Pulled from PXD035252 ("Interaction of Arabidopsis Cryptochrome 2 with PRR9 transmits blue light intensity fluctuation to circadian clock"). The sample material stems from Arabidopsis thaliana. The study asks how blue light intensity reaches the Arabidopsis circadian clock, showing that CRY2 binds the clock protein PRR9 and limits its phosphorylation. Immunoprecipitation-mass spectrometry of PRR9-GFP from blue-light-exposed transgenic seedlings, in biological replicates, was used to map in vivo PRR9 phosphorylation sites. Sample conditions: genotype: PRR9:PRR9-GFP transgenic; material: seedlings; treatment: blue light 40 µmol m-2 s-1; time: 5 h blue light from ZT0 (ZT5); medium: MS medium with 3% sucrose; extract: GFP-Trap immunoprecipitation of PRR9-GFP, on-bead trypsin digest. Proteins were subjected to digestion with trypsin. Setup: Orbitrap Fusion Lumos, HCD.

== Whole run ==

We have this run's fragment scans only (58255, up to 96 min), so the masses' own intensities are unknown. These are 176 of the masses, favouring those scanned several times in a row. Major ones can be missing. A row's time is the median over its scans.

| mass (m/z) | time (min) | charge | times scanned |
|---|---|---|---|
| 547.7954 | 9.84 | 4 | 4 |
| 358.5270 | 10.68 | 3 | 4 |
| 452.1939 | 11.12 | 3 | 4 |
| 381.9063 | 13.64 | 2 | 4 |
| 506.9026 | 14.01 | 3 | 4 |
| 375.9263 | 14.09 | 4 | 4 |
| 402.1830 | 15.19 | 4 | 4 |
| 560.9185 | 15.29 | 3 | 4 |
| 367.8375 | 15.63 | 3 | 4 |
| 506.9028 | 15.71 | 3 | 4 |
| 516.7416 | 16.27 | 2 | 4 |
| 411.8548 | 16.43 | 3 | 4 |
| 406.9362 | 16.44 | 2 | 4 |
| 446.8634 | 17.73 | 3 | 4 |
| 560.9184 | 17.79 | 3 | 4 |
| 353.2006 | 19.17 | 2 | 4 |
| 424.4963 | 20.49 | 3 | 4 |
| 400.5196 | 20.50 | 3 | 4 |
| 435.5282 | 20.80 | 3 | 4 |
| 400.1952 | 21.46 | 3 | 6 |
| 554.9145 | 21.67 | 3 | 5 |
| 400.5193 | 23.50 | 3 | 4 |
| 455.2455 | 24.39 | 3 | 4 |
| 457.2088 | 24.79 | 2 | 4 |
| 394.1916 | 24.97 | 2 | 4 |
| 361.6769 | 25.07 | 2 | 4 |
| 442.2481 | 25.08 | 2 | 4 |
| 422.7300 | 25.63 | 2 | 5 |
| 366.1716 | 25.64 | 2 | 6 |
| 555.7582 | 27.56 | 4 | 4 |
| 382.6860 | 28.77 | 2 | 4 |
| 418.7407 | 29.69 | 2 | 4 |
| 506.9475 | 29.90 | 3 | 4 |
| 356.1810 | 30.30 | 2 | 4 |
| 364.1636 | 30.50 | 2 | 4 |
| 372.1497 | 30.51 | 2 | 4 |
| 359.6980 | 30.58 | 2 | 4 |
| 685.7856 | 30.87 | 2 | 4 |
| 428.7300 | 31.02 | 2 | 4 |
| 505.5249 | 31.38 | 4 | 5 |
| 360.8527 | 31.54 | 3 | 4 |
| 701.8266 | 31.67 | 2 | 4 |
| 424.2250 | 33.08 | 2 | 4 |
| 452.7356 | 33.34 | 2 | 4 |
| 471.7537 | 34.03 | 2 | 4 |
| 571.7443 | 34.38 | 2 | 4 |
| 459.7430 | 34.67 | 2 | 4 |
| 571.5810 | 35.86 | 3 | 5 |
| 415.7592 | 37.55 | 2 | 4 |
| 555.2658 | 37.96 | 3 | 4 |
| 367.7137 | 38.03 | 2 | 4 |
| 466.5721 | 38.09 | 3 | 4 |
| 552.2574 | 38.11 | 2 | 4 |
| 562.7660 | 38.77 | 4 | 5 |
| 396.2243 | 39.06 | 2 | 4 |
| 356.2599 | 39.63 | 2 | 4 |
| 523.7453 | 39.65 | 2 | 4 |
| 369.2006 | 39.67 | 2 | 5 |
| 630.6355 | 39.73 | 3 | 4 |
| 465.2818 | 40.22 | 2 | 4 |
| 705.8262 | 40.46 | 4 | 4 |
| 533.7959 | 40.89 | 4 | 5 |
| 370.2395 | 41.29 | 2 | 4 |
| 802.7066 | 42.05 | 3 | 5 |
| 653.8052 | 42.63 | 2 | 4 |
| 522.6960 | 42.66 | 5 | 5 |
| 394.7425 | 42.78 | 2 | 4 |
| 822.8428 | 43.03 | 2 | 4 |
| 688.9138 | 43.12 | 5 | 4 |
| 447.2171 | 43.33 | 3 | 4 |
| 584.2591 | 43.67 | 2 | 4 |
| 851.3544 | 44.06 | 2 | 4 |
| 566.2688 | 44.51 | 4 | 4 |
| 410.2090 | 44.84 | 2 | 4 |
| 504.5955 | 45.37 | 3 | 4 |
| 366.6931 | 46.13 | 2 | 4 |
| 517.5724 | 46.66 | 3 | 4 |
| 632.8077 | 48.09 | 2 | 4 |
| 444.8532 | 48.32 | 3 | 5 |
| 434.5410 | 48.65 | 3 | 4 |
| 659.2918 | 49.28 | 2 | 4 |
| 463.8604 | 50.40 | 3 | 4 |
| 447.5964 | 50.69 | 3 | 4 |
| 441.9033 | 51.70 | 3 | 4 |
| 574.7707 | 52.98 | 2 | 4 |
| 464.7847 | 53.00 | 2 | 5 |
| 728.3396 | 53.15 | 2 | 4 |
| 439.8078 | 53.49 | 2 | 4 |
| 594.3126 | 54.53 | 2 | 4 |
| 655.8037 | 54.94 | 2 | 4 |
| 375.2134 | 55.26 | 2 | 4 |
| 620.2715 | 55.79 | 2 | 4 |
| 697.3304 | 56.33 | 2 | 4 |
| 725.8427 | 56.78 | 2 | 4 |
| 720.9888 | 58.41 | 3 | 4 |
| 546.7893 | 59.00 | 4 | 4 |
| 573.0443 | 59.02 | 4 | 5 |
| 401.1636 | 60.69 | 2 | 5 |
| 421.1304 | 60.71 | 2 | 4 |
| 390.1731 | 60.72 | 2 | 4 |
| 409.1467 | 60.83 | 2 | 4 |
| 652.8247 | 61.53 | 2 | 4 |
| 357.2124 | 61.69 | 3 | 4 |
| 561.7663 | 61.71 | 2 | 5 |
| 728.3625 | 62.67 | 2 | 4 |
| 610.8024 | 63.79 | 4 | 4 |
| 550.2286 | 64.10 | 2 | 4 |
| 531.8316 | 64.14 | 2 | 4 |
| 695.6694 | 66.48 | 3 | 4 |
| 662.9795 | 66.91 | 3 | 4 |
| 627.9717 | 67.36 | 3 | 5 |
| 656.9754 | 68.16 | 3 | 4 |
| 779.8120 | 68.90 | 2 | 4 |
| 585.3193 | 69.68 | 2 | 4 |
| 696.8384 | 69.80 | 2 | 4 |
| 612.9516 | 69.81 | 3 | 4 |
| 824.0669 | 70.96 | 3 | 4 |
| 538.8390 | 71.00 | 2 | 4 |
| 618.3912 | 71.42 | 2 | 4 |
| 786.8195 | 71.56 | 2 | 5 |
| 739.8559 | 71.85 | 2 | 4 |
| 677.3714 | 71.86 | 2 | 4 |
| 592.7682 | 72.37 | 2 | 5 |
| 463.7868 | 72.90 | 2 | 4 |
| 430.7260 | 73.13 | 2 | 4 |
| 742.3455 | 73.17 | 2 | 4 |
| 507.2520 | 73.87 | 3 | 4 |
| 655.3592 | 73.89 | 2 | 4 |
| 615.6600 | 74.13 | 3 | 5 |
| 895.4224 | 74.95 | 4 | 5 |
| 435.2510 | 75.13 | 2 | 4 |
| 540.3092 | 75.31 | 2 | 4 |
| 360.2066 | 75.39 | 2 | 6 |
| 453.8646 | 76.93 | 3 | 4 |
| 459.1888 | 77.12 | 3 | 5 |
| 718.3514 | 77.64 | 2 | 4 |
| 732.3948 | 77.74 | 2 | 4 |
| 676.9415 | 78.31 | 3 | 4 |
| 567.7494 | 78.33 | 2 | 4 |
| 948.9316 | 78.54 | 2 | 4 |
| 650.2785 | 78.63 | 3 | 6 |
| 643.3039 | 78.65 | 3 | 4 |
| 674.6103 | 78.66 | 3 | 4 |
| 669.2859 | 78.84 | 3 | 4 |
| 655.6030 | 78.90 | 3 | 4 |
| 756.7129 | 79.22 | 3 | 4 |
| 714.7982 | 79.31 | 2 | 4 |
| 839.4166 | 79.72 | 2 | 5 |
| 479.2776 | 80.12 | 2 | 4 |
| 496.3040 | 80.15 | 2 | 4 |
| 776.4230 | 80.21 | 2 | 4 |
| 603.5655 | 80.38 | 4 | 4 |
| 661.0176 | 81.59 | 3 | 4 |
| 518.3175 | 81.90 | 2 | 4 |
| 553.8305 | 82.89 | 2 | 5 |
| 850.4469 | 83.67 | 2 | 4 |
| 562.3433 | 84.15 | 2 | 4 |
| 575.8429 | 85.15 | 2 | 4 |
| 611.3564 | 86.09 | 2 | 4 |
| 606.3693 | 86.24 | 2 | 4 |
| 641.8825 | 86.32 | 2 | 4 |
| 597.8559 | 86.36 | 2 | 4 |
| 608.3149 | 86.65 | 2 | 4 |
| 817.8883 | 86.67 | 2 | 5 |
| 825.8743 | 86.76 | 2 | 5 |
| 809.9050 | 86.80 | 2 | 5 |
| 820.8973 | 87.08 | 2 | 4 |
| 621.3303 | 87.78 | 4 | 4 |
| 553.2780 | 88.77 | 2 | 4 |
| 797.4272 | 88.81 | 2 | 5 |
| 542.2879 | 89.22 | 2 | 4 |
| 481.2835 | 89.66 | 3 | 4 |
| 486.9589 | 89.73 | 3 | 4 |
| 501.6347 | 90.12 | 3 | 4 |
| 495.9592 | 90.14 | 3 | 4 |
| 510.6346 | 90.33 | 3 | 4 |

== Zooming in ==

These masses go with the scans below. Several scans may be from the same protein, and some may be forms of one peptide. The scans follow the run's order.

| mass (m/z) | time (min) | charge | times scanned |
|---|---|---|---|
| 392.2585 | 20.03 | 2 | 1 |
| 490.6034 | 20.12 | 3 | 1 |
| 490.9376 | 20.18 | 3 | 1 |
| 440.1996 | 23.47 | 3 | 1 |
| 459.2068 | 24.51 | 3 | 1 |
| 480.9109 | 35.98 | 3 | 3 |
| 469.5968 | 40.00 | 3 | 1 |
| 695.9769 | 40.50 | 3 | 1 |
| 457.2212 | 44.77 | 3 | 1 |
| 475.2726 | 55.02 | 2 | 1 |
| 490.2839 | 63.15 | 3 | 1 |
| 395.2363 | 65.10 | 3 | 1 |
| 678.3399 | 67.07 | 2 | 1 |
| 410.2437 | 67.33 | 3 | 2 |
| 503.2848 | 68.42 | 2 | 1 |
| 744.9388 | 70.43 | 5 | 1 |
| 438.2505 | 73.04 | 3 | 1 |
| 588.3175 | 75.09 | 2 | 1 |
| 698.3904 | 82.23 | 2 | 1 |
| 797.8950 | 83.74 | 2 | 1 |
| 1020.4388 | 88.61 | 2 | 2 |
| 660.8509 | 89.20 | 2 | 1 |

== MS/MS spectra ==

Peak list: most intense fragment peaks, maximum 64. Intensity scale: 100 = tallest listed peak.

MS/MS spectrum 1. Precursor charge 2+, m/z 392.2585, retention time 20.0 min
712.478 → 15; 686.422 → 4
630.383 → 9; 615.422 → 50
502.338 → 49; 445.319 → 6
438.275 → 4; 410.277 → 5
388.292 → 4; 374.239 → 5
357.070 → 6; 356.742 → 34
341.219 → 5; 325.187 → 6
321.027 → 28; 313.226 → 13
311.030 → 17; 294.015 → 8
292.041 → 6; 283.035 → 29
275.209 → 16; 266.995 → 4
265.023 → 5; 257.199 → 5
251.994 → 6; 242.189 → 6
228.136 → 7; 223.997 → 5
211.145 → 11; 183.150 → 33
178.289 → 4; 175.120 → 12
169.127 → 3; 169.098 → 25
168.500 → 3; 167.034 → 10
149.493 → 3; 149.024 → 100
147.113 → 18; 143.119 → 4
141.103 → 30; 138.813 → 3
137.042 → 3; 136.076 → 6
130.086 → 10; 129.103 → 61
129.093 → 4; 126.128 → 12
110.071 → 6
Matches:
#1 APLGGLKK (0.99)
Peak annotations:
ion	m/z
y1	147.11
y2	275.21
y3	388.29
y4	445.32
y5	502.34
y6	615.42
y7	712.48
y7^2	356.74
b2	169.10
y1-H2O	129.10
y1-NH3	130.09
y2-H2O	257.20
a2	141.10
internal LGG	228.14
internal PLGG	325.19
internal LGGL	341.22
internal PLGGL	438.28

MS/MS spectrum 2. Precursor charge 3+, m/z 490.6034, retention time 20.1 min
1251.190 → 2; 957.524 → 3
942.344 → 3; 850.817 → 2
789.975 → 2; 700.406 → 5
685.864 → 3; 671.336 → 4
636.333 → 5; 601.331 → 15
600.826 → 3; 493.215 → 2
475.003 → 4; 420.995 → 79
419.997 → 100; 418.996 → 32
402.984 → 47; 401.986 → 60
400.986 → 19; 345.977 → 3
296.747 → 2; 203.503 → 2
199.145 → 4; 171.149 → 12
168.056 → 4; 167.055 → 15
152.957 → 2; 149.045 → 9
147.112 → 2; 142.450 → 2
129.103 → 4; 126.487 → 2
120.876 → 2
Matches:
#1 VVANEEKVPTQQK (0.90)
Peak annotations:
ion	m/z
y1	147.11
y5	601.33
y6	700.41
y8	957.52
y10^2	600.83
y11^2	636.33
y12^2	685.86
b2	199.15
y1-H2O	129.10
a2	171.15

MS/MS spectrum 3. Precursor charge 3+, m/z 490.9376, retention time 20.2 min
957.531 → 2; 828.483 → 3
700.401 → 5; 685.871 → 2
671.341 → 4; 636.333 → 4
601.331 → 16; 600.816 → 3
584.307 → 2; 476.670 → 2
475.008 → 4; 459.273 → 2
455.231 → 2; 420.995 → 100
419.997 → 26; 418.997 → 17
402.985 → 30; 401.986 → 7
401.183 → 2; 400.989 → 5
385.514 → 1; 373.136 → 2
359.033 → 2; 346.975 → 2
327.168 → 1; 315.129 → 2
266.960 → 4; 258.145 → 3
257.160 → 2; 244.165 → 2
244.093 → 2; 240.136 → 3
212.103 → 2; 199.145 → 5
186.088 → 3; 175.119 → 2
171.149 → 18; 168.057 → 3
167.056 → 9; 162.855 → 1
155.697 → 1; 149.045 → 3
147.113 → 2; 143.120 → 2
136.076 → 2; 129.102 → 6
Matches:
#1 VVANEEKVPTQQK isolated at M+1 (0.99)
Peak annotations:
ion	m/z
y1	147.11
y5	601.33
y6	700.40
y8	957.53
y10^2	600.82
y11^2	636.33
y12^2	685.87
b2	199.15
y1-H2O	129.10
y2-H2O	257.16
y2-NH3	258.15
y5-NH3	584.31
a2	171.15
internal ANE	315.13
internal PTQ	327.17
internal NEE	373.14

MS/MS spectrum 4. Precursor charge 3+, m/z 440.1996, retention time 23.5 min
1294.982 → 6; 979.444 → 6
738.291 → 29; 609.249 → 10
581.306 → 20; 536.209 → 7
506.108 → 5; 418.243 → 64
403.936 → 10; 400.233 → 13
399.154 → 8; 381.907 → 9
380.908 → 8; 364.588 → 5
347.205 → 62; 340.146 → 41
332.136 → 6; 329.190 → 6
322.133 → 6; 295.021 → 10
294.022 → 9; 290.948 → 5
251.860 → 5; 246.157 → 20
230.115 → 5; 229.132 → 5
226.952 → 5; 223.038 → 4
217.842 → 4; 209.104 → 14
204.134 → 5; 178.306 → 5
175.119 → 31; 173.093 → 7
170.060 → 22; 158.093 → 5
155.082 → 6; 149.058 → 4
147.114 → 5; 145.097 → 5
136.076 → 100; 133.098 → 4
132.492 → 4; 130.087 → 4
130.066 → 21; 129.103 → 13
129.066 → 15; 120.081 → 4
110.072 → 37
Matches:
#1 MAHPDGEYATAR (0.99)
Peak annotations:
ion	m/z
y1	175.12
y2	246.16
y3	347.21
y4	418.24
y5	581.31
y9	979.44
b3	340.15
b6	609.25
b7	738.29
y1-NH3	158.09
y2-NH3	229.13
y4-H2O	400.23
b3-H2O	322.13
internal AT-CO	145.10
internal AT-H2O	155.08
internal AT	173.09
internal AH	209.10
internal PDGE	399.15
H immonium	110.07
Y immonium	136.08

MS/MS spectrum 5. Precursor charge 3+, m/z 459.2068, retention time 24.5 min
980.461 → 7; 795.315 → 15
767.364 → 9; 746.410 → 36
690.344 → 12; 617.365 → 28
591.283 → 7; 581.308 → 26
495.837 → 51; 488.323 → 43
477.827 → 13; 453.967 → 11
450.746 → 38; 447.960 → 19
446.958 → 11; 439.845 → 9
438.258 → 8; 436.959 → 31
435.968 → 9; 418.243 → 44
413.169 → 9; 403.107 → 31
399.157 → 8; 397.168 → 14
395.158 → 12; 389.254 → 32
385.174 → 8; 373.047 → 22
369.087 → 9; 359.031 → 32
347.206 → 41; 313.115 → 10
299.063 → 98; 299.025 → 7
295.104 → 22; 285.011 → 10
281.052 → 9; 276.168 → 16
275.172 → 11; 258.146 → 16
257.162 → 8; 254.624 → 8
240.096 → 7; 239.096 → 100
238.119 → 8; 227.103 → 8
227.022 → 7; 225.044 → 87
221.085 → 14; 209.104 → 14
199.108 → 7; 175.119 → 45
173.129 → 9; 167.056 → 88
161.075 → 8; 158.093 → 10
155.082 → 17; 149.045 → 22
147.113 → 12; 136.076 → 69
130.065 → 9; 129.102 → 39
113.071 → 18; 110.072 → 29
Matches:
#1 MAH(cam)PDGEYATAR (0.40)
#2 (cam)-MAHPDGEYATAR (0.30)
Peak annotations (first sequence):
ion	m/z
y1	175.12
y3	347.21
y4	418.24
y5	581.31
b3	397.17
b7	795.32
y1-NH3	158.09
H immonium	110.07
Y immonium	136.08

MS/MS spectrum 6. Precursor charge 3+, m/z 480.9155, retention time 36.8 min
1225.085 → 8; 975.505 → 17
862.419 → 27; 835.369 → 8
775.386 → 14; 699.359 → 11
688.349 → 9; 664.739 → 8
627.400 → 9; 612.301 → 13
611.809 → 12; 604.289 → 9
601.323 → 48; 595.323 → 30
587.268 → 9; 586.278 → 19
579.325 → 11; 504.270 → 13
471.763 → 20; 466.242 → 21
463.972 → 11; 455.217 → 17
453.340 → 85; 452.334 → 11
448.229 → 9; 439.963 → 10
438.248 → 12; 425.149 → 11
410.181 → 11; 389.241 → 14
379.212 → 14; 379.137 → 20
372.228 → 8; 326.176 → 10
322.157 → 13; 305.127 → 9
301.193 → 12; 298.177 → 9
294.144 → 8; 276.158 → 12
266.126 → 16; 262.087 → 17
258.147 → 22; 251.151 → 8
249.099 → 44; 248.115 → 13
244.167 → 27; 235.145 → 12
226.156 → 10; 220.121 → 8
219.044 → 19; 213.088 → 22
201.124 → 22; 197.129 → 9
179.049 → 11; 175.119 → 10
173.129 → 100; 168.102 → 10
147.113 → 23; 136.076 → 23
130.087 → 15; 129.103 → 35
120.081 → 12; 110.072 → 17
Matches:
#1 SLQHISSSPDIEK (0.99)
Peak annotations:
ion	m/z
y1	147.11
y2	276.16
y3	389.24
y4	504.27
y5	601.32
y6	688.35
y7	775.39
y8	862.42
y9	975.51
b2	201.12
b4	466.24
b5	579.33
y1-H2O	129.10
y1-NH3	130.09
y2-H2O	258.15
y11-H2O^2	611.81
y11-NH3^2	612.30
b4-H2O	448.23
a2	173.13
a3	301.19
a4	438.25
internal LQH	379.21
internal PDIE	455.22
H immonium	110.07

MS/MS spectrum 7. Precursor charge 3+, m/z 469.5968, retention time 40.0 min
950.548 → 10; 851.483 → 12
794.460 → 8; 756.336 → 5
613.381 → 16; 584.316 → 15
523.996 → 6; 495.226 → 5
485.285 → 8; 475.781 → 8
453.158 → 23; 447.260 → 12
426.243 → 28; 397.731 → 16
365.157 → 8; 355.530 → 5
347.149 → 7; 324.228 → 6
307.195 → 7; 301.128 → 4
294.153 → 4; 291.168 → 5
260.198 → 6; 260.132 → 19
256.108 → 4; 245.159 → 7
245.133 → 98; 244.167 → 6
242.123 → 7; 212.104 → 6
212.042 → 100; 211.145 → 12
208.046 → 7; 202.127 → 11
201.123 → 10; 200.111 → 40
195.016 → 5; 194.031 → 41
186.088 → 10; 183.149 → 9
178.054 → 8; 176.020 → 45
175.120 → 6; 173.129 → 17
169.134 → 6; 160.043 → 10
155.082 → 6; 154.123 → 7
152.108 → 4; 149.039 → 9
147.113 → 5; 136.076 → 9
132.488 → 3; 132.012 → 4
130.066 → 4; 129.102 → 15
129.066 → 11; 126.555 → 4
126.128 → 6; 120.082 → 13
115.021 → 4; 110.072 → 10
Matches:
#1 AGQTVVGPIHGVSGK (0.99)
Peak annotations:
ion	m/z
y1	147.11
y3	291.17
y5	447.26
y6	584.32
y8	794.46
y8^2	397.73
y9	851.48
y9^2	426.24
y10	950.55
y10^2	475.78
b2	129.07
y1-H2O	129.10
H immonium	110.07

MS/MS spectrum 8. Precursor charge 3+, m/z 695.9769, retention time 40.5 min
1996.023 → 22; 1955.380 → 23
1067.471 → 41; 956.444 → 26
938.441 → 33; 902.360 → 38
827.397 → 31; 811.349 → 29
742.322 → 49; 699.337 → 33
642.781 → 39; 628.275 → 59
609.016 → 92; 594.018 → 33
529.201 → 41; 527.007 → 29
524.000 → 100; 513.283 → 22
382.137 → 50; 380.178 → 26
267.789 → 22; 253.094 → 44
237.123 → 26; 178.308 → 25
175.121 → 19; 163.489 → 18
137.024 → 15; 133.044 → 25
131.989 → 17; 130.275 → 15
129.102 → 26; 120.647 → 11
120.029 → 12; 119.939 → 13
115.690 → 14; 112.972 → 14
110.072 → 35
Matches:
#1 DHEFVNC(cam)VQEGAGETHQK isolated at M+1 (0.99)
Peak annotations:
ion	m/z
y4	513.28
y6	699.34
y8	827.40
y9	956.44
b2	253.09
b3	382.14
b4	529.20
b5	628.28
b6	742.32
b7	902.36
y1-H2O	129.10
y9-H2O	938.44
y10-NH3	1067.47
H immonium	110.07
C(cam) immonium	133.04

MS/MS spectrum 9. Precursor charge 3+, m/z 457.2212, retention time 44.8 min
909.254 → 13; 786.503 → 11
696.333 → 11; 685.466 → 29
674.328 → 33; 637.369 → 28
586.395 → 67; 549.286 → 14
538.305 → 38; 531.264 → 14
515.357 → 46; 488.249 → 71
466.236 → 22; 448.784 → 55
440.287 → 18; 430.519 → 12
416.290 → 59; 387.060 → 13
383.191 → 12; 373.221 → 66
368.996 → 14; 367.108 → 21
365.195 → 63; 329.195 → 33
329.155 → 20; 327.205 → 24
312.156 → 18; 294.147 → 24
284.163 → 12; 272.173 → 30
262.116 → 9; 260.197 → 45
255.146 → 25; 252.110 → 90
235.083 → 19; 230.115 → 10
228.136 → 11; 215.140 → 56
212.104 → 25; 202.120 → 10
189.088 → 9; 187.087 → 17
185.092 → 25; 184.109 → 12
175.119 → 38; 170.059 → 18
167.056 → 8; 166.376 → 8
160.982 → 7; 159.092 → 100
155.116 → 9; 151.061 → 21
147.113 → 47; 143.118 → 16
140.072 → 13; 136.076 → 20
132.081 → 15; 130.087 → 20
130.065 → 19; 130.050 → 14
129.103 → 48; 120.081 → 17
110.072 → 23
Matches:
#1 NHITTEWDTPR (0.99)
Peak annotations:
ion	m/z
y1	175.12
y2	272.17
y3	373.22
y4	488.25
y5	674.33
b2	252.11
b3	365.20
b6	696.33
y2-NH3	255.15
y5-NH3^2	329.16
b2-NH3	235.08
H immonium	110.07
W immonium	159.09

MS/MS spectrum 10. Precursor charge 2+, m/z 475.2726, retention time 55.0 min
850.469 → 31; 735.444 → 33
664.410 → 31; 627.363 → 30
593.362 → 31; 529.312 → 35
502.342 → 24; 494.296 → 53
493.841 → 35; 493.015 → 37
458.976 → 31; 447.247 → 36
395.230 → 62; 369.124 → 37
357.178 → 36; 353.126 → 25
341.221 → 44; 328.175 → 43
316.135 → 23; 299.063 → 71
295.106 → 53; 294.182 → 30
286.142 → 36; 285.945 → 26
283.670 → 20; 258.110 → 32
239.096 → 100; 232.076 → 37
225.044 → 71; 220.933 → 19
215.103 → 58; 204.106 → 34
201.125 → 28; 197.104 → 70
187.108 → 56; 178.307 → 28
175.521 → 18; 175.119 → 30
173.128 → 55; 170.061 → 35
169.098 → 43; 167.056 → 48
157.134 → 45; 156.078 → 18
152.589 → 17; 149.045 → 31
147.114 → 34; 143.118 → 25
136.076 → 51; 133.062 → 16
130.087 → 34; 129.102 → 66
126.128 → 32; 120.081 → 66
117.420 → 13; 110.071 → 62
Matches:
#1 VDAAVVTFK (0.99)
Peak annotations:
ion	m/z
y1	147.11
y2	294.18
y3	395.23
y4	494.30
y5	593.36
y6	664.41
y7	735.44
y8	850.47
b2	215.10
b3	286.14
b4	357.18
y1-H2O	129.10
y1-NH3	130.09
a2	187.11
internal DAA	258.11
internal AAVV	341.22
F immonium	120.08

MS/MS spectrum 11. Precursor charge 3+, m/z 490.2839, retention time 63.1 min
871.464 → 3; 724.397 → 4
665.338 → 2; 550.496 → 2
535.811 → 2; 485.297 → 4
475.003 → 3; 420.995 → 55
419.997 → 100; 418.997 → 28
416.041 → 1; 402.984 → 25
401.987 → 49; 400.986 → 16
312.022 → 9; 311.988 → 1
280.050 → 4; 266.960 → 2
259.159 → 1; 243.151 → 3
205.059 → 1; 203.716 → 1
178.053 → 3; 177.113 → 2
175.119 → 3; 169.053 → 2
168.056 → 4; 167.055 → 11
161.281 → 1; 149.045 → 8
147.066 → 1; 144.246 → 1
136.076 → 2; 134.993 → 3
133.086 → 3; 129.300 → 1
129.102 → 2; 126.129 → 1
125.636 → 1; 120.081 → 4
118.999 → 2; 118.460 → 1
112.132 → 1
Matches:
#1 ERIPVEFLPGRR (0.90)
Peak annotations:
ion	m/z
y1	175.12
y4	485.30
y4^2	243.15
y9^2	535.81
b6	724.40
b7	871.46
F immonium	120.08

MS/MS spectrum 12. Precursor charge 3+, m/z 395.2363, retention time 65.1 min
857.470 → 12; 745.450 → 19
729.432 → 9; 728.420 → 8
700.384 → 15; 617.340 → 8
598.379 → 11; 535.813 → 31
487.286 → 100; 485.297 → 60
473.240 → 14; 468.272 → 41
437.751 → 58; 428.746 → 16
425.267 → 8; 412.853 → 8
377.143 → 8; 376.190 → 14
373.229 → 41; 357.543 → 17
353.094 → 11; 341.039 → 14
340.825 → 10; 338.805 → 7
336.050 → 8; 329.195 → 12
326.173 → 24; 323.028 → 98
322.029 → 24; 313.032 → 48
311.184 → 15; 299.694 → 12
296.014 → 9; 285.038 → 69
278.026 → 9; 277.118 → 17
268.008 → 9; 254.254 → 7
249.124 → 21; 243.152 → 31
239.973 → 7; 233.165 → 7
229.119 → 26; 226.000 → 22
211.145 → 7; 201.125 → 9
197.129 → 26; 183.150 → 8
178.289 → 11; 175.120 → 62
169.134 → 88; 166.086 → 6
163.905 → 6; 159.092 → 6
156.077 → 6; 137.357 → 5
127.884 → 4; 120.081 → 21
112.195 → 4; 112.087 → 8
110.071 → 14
Against scan 11, the neutral mass is about 285.14 Da lighter. Shared peaks include scan 11's y1, y4, y4^2 and y9^2.
Matches:
#1 IPVEFLPGRR (0.99)
Peak annotations:
ion	m/z
y1	175.12
y4	485.30
y4^2	243.15
y5	598.38
y5^2	299.69
y6	745.45
y6^2	373.23
y7^2	437.75
y8^2	487.29
y9^2	535.81
y9^3	357.54
b2	211.15
y4-NH3	468.27
y6-NH3	728.42
y7-NH3	857.47
y7-H2O^2	428.75
a2	183.15
internal PV-CO	169.13
internal PV	197.13
internal VE-CO	201.13
internal VE	229.12
internal EF-CO	249.12
internal EF	277.12
internal PGR	311.18
internal PVE	326.17
internal VEF	376.19
internal PVEF	473.24
R-NH3 immonium	112.09
F immonium	120.08

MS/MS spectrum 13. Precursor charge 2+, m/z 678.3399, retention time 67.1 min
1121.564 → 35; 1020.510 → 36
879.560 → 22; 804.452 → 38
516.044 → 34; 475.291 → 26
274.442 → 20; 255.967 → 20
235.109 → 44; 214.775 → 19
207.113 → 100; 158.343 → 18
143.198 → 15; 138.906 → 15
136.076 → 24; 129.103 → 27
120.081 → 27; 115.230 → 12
Matches:
#1 SFTSESLESAGLK (0.85)
Peak annotations:
ion	m/z
y5	475.29
y8	804.45
y10	1020.51
y11	1121.56
b2	235.11
y1-H2O	129.10
a2	207.11
F immonium	120.08

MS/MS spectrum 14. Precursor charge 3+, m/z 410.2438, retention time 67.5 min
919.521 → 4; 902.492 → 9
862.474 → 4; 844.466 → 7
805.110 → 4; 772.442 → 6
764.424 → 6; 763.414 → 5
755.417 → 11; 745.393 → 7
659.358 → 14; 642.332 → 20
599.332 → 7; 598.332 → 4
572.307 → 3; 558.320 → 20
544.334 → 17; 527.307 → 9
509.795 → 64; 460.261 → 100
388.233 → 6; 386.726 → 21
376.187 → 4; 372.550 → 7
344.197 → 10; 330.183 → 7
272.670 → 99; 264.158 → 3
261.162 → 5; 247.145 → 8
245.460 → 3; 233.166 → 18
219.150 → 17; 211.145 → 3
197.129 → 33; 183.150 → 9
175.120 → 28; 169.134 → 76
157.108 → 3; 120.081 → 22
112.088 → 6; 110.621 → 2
Matches:
#1 IPVFLDGGVRR (0.99)
Peak annotations:
ion	m/z
y1	175.12
y5	544.33
y5^2	272.67
y6	659.36
y6^2	330.18
y7	772.44
y7^2	386.73
y8	919.52
y8^2	460.26
y9^2	509.80
y10^2	558.32
y10^3	372.55
b2	211.15
y1-H2O	157.11
y5-NH3	527.31
y5-NH3^2	264.16
y6-NH3	642.33
y7-NH3	755.42
y8-NH3	902.49
a2	183.15
internal PV-CO	169.13
internal PV	197.13
internal VF-CO	219.15
internal FL-CO	233.17
internal VF	247.15
internal FL	261.16
internal PVF	344.20
internal FLD	376.19
internal PVFLD	572.31
R-NH3 immonium	112.09
F immonium	120.08

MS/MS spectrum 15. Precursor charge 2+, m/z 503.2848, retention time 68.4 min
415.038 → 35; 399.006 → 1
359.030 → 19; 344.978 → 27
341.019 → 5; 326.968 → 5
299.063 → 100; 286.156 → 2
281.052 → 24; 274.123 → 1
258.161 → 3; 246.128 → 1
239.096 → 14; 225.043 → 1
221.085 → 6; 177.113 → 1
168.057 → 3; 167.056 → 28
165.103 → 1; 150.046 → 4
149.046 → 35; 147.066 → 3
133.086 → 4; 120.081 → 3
Matches:
#1 FQEILLDK (0.60)
Peak annotations:
ion	m/z
F immonium	120.08

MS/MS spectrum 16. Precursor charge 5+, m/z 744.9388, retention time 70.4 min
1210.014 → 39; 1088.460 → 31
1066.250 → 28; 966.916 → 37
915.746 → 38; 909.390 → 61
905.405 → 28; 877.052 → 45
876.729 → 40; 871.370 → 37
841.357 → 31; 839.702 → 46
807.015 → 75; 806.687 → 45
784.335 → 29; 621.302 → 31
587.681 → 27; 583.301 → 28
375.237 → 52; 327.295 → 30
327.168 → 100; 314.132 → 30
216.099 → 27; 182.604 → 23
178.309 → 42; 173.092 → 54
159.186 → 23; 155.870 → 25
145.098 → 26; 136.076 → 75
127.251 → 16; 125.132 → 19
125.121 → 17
Matches:
#1 ATSQPDTIYVQVGDANKDHSC(cam)WERPEDMDTVR (0.60)
Peak annotations:
ion	m/z
y3	375.24
y5	621.30
y14^2	909.39
y15^2	966.92
y20^3	806.69
y21^3	839.70
b2	173.09
a2	145.10
Y immonium	136.08
y20^3+i	807.02

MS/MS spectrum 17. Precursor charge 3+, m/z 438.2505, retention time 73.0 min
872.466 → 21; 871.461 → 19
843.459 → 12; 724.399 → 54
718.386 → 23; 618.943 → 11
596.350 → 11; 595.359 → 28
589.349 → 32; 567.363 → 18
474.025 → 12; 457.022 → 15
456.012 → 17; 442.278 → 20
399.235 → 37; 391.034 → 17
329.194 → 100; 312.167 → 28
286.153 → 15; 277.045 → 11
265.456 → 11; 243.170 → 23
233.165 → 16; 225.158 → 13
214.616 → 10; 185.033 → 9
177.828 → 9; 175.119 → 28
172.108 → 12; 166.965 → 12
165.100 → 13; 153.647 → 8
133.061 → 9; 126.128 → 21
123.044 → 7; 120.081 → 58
Compared with scan 11, this peptide measures about 156.10 Da lighter. The peaks in common include scan 11's b6, b7 and y1. Moved by the same mass, divided by the ion's charge: that scan's y4 to 329.19 (y3 here), y4^2 to 165.10 (y3^2 here).
Matches:
#1 ERIPVEFLPGR (0.99)
Peak annotations:
ion	m/z
y1	175.12
y3	329.19
y3^2	165.10
y4	442.28
y5	589.35
y6	718.39
b2	286.15
b3	399.24
b5	595.36
b6	724.40
b7	871.46
y3-NH3	312.17
a5	567.36
F immonium	120.08

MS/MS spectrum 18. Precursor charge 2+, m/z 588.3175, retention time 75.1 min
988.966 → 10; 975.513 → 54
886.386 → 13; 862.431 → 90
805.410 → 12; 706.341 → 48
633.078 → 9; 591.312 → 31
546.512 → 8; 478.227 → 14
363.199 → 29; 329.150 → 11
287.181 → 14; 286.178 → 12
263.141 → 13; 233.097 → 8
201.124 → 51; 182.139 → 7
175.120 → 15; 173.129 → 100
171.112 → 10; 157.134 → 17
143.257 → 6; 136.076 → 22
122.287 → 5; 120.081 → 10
Matches:
#1 SILGVDIDTSR (0.99)
Peak annotations:
ion	m/z
y1	175.12
y3	363.20
y4	478.23
y5	591.31
y6	706.34
y7	805.41
y8	862.43
y9	975.51
b2	201.12
a2	173.13
internal LG	171.11

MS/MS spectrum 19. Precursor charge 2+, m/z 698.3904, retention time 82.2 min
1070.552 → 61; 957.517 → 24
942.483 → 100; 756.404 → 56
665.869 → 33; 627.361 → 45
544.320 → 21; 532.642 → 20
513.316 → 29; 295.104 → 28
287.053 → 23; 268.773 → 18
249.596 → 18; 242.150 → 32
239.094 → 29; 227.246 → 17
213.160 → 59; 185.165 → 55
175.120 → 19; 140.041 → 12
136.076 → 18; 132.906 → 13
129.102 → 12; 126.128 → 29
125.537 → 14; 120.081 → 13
Matches:
#1 LVIQWENPQLR (0.99)
Peak annotations:
ion	m/z
y1	175.12
y4	513.32
y5	627.36
y6	756.40
y7	942.48
y8	1070.55
b2	213.16
a2	185.17
internal IQ	242.15

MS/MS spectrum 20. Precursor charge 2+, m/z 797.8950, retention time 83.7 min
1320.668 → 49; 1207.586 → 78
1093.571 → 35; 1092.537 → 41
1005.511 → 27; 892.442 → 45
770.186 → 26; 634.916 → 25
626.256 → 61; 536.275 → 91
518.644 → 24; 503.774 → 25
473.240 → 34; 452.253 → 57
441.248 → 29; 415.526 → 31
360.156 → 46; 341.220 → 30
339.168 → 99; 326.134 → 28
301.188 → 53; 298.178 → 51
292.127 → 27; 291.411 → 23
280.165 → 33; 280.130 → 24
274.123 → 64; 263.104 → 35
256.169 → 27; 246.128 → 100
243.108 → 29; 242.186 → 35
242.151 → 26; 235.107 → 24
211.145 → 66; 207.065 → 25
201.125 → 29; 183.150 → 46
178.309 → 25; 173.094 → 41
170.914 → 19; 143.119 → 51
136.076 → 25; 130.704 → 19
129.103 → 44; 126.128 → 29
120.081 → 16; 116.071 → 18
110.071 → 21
Matches:
#1 C(cam)LLDSLSTEESALR isolated at M+1 (0.90)
Peak annotations:
ion	m/z
y8	892.44
y11	1207.59
y12	1320.67
b2	274.12
a2	246.13

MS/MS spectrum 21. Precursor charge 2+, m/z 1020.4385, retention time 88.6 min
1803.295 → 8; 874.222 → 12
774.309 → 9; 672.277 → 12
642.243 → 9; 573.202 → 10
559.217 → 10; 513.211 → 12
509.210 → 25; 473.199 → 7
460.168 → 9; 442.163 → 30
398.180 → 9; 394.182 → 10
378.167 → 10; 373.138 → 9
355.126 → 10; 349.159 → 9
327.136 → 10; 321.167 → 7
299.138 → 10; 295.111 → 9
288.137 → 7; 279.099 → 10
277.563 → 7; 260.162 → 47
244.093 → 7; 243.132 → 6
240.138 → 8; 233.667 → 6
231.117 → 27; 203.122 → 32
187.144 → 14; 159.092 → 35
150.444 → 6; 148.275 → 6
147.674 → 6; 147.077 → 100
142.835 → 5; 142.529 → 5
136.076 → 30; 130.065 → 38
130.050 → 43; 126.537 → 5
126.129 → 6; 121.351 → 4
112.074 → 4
Matches:
#1 MVYDYYASGAEDQWTLQ (0.90)
Peak annotations:
ion	m/z
y1	147.08
y2	260.16
b2	231.12
b3	394.18
b4	509.21
b5	672.28
y1-NH3	130.05
y2-NH3	243.13
a2	203.12
internal DQ	244.09
internal YD	279.10
internal WT	288.14
internal YY	327.14
internal EDQ-H2O	355.13
internal EDQ	373.14
internal VYD	378.17
internal YDY	442.16
internal EDQW	559.22
Y immonium	136.08
W immonium	159.09

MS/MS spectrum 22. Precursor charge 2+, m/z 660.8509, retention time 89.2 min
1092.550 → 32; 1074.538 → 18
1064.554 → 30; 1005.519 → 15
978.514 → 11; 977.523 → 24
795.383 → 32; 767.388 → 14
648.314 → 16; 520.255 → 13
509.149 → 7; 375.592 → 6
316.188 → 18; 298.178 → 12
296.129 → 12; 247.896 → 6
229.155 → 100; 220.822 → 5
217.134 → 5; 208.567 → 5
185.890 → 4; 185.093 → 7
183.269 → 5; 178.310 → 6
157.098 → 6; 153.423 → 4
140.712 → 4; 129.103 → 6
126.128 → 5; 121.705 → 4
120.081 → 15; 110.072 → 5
Matches:
#1 TRFDQFPLSPL (0.99)
Peak annotations:
ion	m/z
y2	229.16
y3	316.19
b4	520.26
b5	648.31
b6	795.38
b8	1005.52
b9	1092.55
y3-H2O	298.18
b9-H2O	1074.54
a6	767.39
a8	977.52
a9	1064.55
internal SP-CO	157.10
internal SP	185.09
F immonium	120.08

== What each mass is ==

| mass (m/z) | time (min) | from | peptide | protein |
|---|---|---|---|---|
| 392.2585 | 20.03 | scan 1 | APLGGLKK | RPL7B (or a close relative) |
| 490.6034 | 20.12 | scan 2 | VVANEEKVPTQQK | At5g51130 |
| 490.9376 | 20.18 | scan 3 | VVANEEKVPTQQK isolated at M+1 | At5g51130 |
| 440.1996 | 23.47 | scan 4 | MAHPDGEYATAR | GLO1 (or a close relative) |
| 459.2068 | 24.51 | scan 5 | MAH(cam)PDGEYATAR (only a guess) | GLO1 (or a close relative), if the peptide is right |
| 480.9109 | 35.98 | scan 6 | SLQHISSSPDIEK | PFC1 |
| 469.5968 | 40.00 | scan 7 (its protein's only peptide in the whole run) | AGQTVVGPIHGVSGK | JAL20 (rests on one peptide) |
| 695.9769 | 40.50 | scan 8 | DHEFVNC(cam)VQEGAGETHQK isolated at M+1 | a variant or close relative of RH26 |
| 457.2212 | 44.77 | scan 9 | NHITTEWDTPR | GLO1 |
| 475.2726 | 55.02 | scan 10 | VDAAVVTFK | PFC1 |
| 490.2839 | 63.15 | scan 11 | ERIPVEFLPGRR | Low temperature viability protein (A0A5S9XJE9) |
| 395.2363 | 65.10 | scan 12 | IPVEFLPGRR | Low temperature viability protein (A0A5S9XJE9) |
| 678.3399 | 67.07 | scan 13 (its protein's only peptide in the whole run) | SFTSESLESAGLK | WDL3 (rests on one peptide) |
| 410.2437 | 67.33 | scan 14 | IPVFLDGGVRR | GLO1 (or a close relative) |
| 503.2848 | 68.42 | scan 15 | FQEILLDK (uncertain) | At5g51130, if the peptide is right |
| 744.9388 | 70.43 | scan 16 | ATSQPDTIYVQVGDANKDHSC(cam)WERPEDMDTVR (uncertain) | At4g02290, if the peptide is right |
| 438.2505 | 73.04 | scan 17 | ERIPVEFLPGR | Low temperature viability protein (A0A5S9XJE9) |
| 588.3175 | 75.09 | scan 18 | SILGVDIDTSR | At5g51130 |
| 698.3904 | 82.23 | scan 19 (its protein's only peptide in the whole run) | LVIQWENPQLR | UBP2 (rests on one peptide) |
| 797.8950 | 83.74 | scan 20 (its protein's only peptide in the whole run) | C(cam)LLDSLSTEESALR isolated at M+1 | UBP2 (rests on one peptide) |
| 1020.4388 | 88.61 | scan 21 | MVYDYYASGAEDQWTLQ | GLO1 (or a close relative) |
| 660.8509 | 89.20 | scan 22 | TRFDQFPLSPL | RH26 (or a close relative) |

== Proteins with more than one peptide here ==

- Scans 2, 3 and 18: 2 peptides of Probable RNA methyltransferase At5g51130 (At5g51130, Q6NPC9). These scans cover residues 27-39 and 120-130 of its 318 residues. Scan 15 may belong here too.
- Scans 4, 9, 14 and 21: 4 peptides of Glycolate oxidase 1 (GLO1, Q9LRR9). These scans cover residues 20-36, 83-94, 280-290 and 352-362 of its 367 residues. 3 of the peptides could also come from a close relative. Scan 5 may belong here too.
- Scans 6 and 10: 2 peptides of Ribosomal RNA small subunit methyltransferase, chloroplastic (PFC1, O65090). These scans cover residues 258-266 and 300-312 of its 343 residues.
- Scans 8 and 22: 2 peptides of DEAD-box ATP-dependent RNA helicase 26 (RH26, Q9FNM7) or of its close relatives.
- Scans 11, 12 and 17: 3 peptides of Low temperature viability protein (C24_LOCUS15236, A0A5S9XJE9). These scans cover residues 418-429 of its 505 residues.
- Scans 19 and 20: 2 peptides of Ubiquitin carboxyl-terminal hydrolase 2 (UBP2, Q8W4N3). These scans cover residues 145-155 and 322-335 of its 961 residues.